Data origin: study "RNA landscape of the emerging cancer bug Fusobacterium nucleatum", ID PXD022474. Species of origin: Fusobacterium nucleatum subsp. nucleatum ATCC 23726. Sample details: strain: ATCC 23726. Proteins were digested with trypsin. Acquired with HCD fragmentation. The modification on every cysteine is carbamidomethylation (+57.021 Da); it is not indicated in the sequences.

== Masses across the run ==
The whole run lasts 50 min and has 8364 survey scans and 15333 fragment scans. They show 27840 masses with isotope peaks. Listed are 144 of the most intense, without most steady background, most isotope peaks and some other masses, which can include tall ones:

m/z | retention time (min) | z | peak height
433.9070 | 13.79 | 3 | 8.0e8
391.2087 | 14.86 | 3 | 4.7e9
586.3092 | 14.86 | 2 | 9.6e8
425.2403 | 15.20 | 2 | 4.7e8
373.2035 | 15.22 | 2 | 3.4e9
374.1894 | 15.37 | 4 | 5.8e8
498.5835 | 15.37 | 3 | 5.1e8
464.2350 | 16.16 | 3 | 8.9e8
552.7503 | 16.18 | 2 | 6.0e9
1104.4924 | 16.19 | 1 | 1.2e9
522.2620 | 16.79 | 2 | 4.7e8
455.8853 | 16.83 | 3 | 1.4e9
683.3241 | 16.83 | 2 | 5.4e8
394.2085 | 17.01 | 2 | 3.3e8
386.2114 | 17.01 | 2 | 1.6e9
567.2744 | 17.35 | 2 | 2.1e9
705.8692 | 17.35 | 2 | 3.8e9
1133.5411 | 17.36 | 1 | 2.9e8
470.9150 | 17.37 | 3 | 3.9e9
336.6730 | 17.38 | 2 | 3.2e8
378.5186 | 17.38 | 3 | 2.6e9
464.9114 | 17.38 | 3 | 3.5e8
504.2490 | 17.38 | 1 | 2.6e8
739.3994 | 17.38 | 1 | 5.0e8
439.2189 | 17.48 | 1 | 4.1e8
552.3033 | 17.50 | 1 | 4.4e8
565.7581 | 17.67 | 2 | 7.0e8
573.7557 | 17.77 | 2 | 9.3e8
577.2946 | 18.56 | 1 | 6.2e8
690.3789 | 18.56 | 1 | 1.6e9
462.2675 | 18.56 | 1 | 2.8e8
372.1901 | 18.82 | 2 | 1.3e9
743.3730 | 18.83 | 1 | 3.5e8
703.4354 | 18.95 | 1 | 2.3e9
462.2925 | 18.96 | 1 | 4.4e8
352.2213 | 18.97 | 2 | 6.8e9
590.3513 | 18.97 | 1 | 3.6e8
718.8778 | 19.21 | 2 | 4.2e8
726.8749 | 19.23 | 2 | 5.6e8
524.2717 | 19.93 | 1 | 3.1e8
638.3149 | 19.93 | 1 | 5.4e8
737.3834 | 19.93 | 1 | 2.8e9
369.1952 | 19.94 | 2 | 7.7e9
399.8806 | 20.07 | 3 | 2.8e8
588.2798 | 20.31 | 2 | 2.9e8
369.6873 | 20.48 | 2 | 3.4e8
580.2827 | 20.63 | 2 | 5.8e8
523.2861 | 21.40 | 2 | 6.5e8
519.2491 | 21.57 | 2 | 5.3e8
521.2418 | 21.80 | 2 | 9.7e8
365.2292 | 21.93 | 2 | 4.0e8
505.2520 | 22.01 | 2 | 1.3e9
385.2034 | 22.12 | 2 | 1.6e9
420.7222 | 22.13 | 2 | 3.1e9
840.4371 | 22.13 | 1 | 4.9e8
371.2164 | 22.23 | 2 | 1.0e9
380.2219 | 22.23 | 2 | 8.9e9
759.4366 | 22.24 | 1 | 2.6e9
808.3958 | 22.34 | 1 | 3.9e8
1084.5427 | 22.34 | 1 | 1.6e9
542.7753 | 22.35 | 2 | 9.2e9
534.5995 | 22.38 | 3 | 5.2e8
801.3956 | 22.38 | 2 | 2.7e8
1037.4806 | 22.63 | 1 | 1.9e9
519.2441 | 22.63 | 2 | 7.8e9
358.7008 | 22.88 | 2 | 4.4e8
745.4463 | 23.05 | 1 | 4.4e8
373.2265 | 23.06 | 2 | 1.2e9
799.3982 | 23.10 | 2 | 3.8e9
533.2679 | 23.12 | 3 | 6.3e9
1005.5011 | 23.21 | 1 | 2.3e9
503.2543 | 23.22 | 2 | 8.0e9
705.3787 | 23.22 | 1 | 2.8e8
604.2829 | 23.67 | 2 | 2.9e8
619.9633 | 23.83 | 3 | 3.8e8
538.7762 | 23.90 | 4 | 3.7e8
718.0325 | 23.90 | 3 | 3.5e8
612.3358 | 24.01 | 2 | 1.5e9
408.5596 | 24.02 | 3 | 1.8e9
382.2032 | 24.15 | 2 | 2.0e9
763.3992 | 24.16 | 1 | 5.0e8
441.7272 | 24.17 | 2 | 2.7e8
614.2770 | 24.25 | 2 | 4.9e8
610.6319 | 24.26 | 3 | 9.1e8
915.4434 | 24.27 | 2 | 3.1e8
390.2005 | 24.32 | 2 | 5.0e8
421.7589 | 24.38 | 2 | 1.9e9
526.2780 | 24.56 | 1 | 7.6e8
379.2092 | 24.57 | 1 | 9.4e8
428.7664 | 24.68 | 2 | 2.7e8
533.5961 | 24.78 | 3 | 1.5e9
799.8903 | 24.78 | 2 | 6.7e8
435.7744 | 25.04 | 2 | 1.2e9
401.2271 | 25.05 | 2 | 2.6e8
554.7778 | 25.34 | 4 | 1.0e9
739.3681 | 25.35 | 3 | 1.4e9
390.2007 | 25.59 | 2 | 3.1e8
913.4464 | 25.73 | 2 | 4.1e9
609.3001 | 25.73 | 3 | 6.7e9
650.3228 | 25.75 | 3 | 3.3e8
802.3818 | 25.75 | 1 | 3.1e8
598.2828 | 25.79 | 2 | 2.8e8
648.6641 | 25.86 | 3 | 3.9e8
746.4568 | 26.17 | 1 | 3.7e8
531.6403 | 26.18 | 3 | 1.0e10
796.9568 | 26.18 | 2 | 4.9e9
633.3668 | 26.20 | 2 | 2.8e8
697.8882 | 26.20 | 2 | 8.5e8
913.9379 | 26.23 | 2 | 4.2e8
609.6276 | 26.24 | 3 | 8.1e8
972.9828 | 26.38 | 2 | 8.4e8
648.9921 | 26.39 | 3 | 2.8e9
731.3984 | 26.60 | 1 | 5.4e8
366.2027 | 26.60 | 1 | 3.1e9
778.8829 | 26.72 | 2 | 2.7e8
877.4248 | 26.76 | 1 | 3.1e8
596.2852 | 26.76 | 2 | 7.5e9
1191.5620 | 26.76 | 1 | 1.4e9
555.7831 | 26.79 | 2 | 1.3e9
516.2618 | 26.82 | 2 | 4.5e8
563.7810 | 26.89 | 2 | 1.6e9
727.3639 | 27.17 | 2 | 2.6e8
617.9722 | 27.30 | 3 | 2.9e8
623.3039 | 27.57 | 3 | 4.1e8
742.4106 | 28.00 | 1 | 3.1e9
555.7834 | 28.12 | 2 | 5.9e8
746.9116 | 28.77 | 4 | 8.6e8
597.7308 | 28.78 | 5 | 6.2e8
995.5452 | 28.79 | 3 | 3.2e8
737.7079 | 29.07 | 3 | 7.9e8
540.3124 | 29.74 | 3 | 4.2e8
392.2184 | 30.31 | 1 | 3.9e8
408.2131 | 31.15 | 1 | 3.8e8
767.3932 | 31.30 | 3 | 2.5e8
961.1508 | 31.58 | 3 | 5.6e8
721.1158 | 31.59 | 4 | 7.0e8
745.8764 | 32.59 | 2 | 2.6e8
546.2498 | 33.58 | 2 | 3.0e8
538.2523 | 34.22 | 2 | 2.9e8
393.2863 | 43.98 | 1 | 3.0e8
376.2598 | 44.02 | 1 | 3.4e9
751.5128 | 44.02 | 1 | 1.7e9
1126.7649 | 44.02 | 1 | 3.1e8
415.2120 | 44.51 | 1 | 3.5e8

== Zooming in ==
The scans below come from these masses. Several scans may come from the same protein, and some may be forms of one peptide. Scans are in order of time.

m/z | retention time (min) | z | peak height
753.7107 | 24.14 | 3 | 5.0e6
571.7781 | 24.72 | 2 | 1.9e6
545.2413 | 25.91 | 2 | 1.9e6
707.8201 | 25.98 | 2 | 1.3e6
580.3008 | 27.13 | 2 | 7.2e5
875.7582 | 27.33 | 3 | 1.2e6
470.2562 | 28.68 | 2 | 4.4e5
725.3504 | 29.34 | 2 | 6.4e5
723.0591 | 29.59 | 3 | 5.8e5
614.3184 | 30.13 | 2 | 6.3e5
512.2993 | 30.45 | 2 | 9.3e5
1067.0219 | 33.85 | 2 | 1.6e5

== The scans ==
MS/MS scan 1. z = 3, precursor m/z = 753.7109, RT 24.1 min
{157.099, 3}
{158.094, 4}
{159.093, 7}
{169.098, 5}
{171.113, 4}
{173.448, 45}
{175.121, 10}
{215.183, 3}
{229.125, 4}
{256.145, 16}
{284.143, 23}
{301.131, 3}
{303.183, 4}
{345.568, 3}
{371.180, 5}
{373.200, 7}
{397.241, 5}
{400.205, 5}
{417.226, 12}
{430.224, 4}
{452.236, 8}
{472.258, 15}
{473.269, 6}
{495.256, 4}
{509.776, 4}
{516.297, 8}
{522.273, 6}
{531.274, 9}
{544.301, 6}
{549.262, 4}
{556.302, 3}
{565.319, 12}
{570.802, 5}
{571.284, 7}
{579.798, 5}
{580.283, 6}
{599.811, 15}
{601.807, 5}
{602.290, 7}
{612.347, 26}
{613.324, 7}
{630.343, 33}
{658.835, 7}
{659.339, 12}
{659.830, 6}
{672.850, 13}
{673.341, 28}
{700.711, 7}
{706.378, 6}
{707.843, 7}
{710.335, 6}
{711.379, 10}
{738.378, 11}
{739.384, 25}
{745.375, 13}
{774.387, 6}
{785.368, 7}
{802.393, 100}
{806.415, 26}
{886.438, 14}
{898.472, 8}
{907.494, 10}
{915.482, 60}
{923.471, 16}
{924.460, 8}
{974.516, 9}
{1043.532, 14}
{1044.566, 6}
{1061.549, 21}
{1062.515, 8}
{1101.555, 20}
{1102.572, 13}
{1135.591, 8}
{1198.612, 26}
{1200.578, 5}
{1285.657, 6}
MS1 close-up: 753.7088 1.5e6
Peptide candidates: no peptide assigned

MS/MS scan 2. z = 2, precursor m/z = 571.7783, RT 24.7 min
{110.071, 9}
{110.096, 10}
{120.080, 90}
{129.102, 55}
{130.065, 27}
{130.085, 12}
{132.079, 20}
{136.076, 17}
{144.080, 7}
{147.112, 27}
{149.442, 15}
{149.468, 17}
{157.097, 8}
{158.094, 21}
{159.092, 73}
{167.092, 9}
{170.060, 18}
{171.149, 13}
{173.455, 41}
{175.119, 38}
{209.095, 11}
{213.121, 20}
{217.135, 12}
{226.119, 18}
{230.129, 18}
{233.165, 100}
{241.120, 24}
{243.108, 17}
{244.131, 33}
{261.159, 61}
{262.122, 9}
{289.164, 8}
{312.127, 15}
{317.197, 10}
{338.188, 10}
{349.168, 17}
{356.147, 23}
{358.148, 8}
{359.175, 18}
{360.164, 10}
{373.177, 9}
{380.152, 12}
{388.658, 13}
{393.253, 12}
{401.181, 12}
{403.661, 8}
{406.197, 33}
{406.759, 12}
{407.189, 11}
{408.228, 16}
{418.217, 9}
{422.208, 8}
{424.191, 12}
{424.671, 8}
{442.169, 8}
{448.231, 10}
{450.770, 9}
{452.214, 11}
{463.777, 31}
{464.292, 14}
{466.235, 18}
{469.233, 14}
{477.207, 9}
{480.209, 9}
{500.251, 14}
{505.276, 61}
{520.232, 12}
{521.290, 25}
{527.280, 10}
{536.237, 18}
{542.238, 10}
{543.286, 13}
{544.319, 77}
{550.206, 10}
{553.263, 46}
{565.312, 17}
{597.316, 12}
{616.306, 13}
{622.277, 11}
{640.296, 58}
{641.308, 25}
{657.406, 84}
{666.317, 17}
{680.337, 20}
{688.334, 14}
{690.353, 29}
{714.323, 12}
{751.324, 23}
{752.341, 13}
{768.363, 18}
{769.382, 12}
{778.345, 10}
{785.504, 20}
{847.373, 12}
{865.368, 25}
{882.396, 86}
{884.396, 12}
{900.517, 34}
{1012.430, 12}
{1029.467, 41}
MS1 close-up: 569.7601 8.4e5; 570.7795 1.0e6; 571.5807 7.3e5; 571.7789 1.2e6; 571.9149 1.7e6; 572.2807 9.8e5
Peptide candidates: {"IFNQSFGSDK": "99%"}
Fragment assignments:
- a2, 233.165
- imm F, 120.080
- y8, 882.396
- b2, 261.159
- y6, 640.296
- y1-H2O, 129.102
- y5, 553.263
- y9, 1029.467
- y2-H2O, 244.131
- y4, 406.197
- y1, 147.112
- y8-NH3, 865.368
- y7-NH3, 751.324
- y7, 768.363
- y5-NH3, 536.237
- y3, 349.168
- y1-NH3, 130.085
- y9-NH3, 1012.430
- y6-H2O, 622.277
- internal-FNQS, 477.207

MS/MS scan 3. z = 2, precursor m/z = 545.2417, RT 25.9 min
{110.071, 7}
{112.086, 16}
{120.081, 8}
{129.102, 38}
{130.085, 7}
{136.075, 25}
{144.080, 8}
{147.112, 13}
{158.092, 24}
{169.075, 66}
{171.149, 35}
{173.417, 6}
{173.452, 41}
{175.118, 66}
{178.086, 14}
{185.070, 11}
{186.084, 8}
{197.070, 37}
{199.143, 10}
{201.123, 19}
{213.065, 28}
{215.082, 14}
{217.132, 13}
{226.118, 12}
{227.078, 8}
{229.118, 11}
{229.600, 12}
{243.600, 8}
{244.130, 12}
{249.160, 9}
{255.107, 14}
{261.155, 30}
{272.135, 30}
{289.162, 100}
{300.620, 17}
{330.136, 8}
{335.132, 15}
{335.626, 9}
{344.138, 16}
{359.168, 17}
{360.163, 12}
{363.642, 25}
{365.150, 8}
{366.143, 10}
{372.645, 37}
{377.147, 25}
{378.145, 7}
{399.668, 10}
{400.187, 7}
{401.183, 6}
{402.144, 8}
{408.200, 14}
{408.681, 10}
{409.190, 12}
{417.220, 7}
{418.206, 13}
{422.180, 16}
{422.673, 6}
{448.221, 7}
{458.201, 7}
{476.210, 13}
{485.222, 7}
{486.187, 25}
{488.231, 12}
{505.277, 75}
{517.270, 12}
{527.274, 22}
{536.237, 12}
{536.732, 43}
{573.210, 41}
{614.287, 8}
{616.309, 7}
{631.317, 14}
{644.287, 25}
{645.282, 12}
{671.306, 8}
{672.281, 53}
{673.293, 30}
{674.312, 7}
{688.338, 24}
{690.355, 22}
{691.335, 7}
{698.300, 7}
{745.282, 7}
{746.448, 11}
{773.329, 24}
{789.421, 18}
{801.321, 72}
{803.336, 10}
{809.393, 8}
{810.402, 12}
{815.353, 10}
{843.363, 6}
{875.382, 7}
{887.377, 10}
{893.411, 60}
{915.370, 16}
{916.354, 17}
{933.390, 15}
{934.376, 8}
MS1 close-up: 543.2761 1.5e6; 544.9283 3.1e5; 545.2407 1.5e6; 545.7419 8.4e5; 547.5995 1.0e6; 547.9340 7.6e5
Peptide candidates: no reliable match

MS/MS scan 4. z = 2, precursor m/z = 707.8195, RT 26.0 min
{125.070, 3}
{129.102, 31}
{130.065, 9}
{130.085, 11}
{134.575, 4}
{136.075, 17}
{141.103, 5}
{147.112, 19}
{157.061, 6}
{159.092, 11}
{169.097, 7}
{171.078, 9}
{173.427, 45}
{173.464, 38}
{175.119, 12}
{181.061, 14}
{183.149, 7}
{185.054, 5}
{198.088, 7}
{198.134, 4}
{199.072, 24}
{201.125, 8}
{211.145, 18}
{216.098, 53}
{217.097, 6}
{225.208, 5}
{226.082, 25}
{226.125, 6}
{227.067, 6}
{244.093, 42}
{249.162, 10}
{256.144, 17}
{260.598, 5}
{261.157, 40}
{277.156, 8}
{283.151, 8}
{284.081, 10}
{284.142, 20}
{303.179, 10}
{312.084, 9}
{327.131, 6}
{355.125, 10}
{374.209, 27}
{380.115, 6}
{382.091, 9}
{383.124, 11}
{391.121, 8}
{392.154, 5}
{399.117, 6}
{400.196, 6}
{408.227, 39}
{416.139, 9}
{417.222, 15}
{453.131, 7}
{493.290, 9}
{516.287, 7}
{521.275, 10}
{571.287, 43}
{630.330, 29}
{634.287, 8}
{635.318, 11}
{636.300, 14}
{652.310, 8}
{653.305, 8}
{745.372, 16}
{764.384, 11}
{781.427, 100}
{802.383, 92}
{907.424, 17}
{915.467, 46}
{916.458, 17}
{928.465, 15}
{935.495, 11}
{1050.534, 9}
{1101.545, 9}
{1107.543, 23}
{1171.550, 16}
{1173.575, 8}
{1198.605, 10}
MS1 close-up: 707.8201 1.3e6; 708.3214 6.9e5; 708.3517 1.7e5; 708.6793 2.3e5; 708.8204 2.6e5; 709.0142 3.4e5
Peptide candidates: {"NEGDAM[Oxidation]PLYFNK": "99%"}
Fragment assignments:
- y6, 781.427
- a2, 216.098
- y4, 571.287
- b2, 244.093
- y2, 261.157
- y3, 408.227
- y1-H2O, 129.102
- internal-PLY, 374.209
- b2-H2O, 226.082
- y1, 147.112
- imm Y, 136.075
- y10, 1171.550
- y7, 928.465
- internal-PLYFN, 635.318
- y1-NH3, 130.085
- internal-PLYF, 521.275
- b4, 416.139
- y9-CH4SO, 1050.534
- b4-NH3, 399.117
- b2-NH3, 227.067

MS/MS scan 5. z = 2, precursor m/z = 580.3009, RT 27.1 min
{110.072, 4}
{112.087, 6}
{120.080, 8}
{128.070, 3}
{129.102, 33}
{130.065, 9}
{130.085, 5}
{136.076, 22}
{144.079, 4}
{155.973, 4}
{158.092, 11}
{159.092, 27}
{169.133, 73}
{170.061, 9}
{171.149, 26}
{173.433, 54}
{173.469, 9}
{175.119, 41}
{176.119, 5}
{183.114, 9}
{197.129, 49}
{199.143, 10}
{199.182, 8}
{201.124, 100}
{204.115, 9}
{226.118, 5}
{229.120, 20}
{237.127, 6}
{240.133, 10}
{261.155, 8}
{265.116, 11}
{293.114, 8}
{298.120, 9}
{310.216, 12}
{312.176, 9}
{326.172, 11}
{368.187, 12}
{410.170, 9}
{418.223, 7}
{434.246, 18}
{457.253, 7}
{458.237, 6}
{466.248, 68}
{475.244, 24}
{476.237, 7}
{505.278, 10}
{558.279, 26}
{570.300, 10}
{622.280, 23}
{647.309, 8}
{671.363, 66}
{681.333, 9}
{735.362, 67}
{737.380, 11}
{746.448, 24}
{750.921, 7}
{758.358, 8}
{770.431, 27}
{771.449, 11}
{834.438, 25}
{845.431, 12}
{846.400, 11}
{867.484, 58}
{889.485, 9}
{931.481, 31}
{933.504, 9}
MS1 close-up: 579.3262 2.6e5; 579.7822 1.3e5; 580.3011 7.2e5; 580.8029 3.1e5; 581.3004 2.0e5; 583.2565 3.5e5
Peptide candidates: {"DLPVLM[Oxidation]YHR": "98%"}
Fragment assignments:
- a2, 201.124
- y7++, 466.248
- y5, 735.362
- y5-CH4SO, 671.363
- y7-CH4SO, 867.484
- y1, 175.119
- y7, 931.481
- y6-CH4SO, 770.431
- y4-CH4SO, 558.279
- y6, 834.438
- y3, 475.244
- y4, 622.280
- imm Y, 136.076
- b2, 229.120
- y7-CH4SO++, 434.246
- y5++, 368.187
- internal-LPV, 310.216
- b3, 326.172
- y1-NH3, 158.092
- y2, 312.176
- internal-PVLM[Oxidation], 457.253
- imm R-NH3, 112.087
- imm H, 110.072

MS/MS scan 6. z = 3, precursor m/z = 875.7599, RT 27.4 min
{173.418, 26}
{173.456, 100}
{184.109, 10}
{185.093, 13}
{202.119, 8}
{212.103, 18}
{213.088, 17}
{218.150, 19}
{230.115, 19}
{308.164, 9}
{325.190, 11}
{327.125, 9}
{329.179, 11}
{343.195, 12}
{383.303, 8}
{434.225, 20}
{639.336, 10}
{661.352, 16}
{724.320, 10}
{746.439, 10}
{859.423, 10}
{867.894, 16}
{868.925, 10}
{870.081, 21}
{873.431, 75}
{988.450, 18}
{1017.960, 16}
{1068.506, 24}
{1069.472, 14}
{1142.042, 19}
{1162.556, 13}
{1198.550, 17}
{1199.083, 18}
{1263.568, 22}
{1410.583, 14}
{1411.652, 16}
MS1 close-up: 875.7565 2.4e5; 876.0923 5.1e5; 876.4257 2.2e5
Peptide candidates: {"QTLFTTTDRTELTEDPDNLSEAK": "90%"}
Fragment assignments:
- y8, 873.431
- y19++, 1068.506
- precursor-NH3+++, 870.081
- y4, 434.225
- b2, 230.115
- y2, 218.150
- y20++, 1142.042
- b2-H2O, 212.103
- y9, 988.450
- b2-NH3, 213.088
- y6, 661.352
- y18++, 1017.960
- b3, 343.195
- y3-H2O, 329.179
- b3-H2O, 325.190
- y15++, 859.423
- a2, 202.119

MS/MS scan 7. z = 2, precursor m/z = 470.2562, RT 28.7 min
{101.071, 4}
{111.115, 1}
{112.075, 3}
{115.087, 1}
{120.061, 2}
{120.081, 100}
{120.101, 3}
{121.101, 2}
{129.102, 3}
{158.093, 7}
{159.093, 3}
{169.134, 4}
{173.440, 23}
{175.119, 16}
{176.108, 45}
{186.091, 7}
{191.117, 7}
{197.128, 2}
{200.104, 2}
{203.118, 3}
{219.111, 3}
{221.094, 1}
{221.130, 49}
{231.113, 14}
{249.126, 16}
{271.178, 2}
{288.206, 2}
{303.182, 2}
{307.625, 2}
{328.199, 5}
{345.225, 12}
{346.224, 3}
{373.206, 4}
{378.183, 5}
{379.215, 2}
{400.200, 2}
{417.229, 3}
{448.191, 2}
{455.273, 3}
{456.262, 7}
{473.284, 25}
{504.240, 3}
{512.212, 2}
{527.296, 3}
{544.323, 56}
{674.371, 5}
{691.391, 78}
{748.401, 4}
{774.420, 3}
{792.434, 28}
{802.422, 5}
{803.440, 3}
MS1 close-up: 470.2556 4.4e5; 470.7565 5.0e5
Peptide candidates: {"FTFAQGLR": "99%"}
Fragment assignments:
- imm F, 120.081
- y6, 691.391
- y5, 544.323
- a2, 221.130
- y7, 792.434
- y4, 473.284
- y1, 175.119
- b2, 249.126
- b2-H2O, 231.113
- y3, 345.225
- y1-NH3, 158.093
- y4-NH3, 456.262
- internal-FA-CO, 191.117
- b3-H2O, 378.183
- y3-NH3, 328.199
- y6-NH3, 674.371
- imm Q, 101.071
- y5-NH3, 527.296
- internal-FA, 219.111
- y7-H2O, 774.420
- y4-H2O, 455.273
- internal-AQ, 200.104
- y2, 288.206
- y2-NH3, 271.178

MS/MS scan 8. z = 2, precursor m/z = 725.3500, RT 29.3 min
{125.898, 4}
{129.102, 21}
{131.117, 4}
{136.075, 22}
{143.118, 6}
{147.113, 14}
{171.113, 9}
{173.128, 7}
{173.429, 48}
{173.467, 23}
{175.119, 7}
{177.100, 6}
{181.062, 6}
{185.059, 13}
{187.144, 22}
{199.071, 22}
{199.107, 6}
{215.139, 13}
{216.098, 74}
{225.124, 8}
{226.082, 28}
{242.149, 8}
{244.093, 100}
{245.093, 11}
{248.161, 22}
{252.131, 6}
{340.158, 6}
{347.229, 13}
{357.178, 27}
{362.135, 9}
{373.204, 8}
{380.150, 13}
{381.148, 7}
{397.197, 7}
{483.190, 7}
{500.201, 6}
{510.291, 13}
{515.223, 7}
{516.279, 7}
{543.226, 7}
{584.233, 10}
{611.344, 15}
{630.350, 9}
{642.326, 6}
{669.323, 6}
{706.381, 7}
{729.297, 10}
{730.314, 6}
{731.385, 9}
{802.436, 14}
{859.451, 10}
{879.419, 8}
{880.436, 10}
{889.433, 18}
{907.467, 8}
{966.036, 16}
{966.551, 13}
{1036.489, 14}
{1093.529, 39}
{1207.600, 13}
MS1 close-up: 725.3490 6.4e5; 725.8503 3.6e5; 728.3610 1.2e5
Peptide candidates: {"NEIGFYDTYVTK": "99%"}
Fragment assignments:
- b2, 244.093
- a2, 216.098
- y9, 1093.529
- b2-H2O, 226.082
- b3, 357.178
- y2, 248.161
- imm Y, 136.075
- y1-H2O, 129.102
- y7, 889.433
- y5, 611.344
- y1, 147.113
- y8, 1036.489
- y3, 347.229
- y4, 510.291
- internal-IG, 171.113
- internal-GFYD, 483.190
- internal-IG-CO, 143.118

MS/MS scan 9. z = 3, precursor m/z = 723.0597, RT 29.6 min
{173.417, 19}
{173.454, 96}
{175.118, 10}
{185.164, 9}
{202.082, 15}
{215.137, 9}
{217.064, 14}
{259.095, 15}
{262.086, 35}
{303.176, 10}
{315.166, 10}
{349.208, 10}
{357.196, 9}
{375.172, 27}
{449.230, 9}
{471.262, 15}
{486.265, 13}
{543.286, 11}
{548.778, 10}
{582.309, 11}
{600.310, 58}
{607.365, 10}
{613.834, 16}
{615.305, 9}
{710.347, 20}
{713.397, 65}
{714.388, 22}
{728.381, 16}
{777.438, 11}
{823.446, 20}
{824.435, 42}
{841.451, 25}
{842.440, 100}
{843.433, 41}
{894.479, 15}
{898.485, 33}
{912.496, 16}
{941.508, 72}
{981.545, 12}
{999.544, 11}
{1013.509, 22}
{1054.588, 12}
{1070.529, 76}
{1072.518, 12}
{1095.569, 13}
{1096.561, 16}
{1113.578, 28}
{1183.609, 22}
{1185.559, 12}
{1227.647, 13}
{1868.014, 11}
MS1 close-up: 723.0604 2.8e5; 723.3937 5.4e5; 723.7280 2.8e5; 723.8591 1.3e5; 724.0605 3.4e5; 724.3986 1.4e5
Peptide candidates: {"EEVKELIASNLVEIGGHTTK": "99%"}
Fragment assignments:
- y8, 842.440
- y9, 941.508
- y7, 713.397
- y6, 600.310
- b7-NH3, 824.435
- b10, 1113.578
- b7, 841.451
- b7-H2O, 823.446
- b6, 728.381
- b11++, 613.834
- b8, 912.496
- b10-NH3, 1096.561
- y9++, 471.262
- b8-H2O, 894.479
- internal-SN, 202.082
- b2, 259.095
- b10-H2O, 1095.569
- b4, 486.265
- y10, 1054.588
- b9-H2O, 981.545
- b9, 999.544
- y5, 543.286
- y6-H2O, 582.309
- b10-NH3++, 548.778
- y3, 349.208
- internal-SNL, 315.166
- b5, 615.305
- y7++, 357.196

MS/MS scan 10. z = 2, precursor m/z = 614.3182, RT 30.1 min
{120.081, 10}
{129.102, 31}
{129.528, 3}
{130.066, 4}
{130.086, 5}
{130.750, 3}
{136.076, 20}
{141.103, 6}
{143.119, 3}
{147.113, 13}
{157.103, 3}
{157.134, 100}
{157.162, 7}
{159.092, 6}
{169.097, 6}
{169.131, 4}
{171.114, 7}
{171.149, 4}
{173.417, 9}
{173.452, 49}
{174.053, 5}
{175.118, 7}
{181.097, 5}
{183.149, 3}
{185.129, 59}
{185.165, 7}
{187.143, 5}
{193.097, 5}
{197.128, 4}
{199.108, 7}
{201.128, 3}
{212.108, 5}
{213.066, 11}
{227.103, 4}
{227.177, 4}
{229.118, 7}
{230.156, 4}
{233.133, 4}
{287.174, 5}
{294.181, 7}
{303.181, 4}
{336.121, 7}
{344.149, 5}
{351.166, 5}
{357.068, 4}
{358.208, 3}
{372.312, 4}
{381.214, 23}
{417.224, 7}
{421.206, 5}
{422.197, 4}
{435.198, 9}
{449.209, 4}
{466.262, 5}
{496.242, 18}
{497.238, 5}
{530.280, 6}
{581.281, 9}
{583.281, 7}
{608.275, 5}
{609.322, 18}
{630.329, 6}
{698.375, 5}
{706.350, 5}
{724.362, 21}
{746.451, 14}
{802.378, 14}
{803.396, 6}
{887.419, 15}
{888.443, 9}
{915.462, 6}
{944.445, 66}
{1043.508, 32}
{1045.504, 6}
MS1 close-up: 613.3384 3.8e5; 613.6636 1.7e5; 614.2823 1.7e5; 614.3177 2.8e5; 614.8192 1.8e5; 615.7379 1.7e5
Peptide candidates: {"AIVGYDIDSFK": "99%"}
Fragment assignments:
- a2, 157.134
- y8, 944.445
- b2, 185.129
- y9, 1043.508
- y1-H2O, 129.102
- y3, 381.214
- y6, 724.362
- imm Y, 136.076
- y5, 609.322
- y4, 496.242
- y7, 887.419
- y1, 147.113
- imm F, 120.081
- internal-DI, 229.118
- internal-GYD, 336.121
- y2, 294.181
- internal-DID, 344.149
- y6-H2O, 706.350
- y1-NH3, 130.086

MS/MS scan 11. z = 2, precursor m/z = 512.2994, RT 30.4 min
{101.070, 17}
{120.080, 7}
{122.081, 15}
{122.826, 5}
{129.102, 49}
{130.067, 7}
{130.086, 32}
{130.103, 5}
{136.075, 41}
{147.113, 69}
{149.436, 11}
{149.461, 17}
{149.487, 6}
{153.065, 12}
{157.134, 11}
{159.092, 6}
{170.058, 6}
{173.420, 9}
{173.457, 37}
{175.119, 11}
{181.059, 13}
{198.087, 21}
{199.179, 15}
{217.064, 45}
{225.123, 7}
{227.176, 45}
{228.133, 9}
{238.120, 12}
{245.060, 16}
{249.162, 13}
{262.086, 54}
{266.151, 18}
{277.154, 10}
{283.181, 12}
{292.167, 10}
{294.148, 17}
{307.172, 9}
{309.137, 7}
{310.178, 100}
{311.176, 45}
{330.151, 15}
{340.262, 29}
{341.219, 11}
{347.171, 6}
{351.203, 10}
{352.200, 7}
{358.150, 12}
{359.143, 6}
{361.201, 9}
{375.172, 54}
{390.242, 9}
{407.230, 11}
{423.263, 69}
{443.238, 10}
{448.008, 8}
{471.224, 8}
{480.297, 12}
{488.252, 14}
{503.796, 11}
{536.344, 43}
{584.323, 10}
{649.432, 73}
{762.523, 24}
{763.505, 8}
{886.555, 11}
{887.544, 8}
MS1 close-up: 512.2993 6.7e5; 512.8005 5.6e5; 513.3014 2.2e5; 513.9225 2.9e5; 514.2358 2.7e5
Peptide candidates: {"M[Oxidation]NILILYK": "99%"}
Fragment assignments:
- y2, 310.178
- y5, 649.432
- y3, 423.263
- y1, 147.113
- b3, 375.172
- b2, 262.086
- y1-H2O, 129.102
- internal-IL, 227.176
- b3-CH4SO, 311.176
- y4, 536.344
- imm Y, 136.075
- y1-NH3, 130.086
- internal-ILI, 340.262
- y6, 762.523
- b2-CH4SO, 198.087
- b2-NH3, 245.060
- b4, 488.252
- internal-LY-CO, 249.162
- b3-NH3, 358.150
- internal-NIL, 341.219
- internal-LY, 277.154
- y2-H2O, 292.167
- internal-NI, 228.133
- internal-ILY, 390.242
- b4-NH3, 471.224

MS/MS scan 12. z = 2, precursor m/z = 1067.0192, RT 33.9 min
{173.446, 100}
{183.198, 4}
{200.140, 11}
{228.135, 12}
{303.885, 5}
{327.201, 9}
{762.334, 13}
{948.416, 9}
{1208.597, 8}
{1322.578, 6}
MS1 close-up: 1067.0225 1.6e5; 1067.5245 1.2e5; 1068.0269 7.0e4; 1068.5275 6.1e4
Peptide candidates: {"NLVQNEGGLFIWSAGNDGNK": "60%"}
Fragment assignments:
- y8, 762.334
- b2, 228.135
- a2, 200.140
- b3, 327.201
- y9, 948.416

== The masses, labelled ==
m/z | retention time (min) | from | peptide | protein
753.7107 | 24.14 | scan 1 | unlabelled | -
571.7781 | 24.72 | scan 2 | IFNQSFGSDK | Peptidase S8/S53 domain-containing protein (D5RB84)
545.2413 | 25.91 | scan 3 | unlabelled | -
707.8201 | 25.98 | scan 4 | NEGDAM[Oxidation]PLYFNK | Peptidase S8/S53 domain-containing protein (D5RB84)
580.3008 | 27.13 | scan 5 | DLPVLM[Oxidation]YHR | Polysaccharide deacetylase (D5RBH1)
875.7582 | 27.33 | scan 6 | QTLFTTTDRTELTEDPDNLSEAK | Peptidase S8/S53 domain-containing protein (D5RB84)
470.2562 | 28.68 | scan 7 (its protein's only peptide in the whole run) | FTFAQGLR | TonB-dependent receptor (D5REC6) (rests on one peptide)
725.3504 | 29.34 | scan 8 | NEIGFYDTYVTK | Polysaccharide deacetylase (D5RBH1)
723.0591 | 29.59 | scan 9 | EEVKELIASNLVEIGGHTTK | Polysaccharide deacetylase (D5RBH1)
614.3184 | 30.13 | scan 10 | AIVGYDIDSFK | Peptidase S8/S53 domain-containing protein (D5RB84)
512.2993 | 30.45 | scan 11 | M[Oxidation]NILILYK | Polysaccharide deacetylase (D5RBH1)
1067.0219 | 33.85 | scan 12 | NLVQNEGGLFIWSAGNDGNK (uncertain) | Peptidase S8/S53 domain-containing protein (D5RB84), if the peptide is right

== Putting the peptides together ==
- Scans 2, 4, 6 and 10: 4 peptides of Peptidase S8/S53 domain-containing protein (HMPREF0397_0469, D5RB84). These scans cover residues 278-287, 299-310, 452-474 and 586-596 of its 700 residues. Scan 12 may belong here too.
- Scans 5, 8, 9 and 11: 4 peptides of Polysaccharide deacetylase (HMPREF0397_0556, D5RBH1). These scans cover residues 1-8, 97-105, 111-122 and 219-238 of its 360 residues.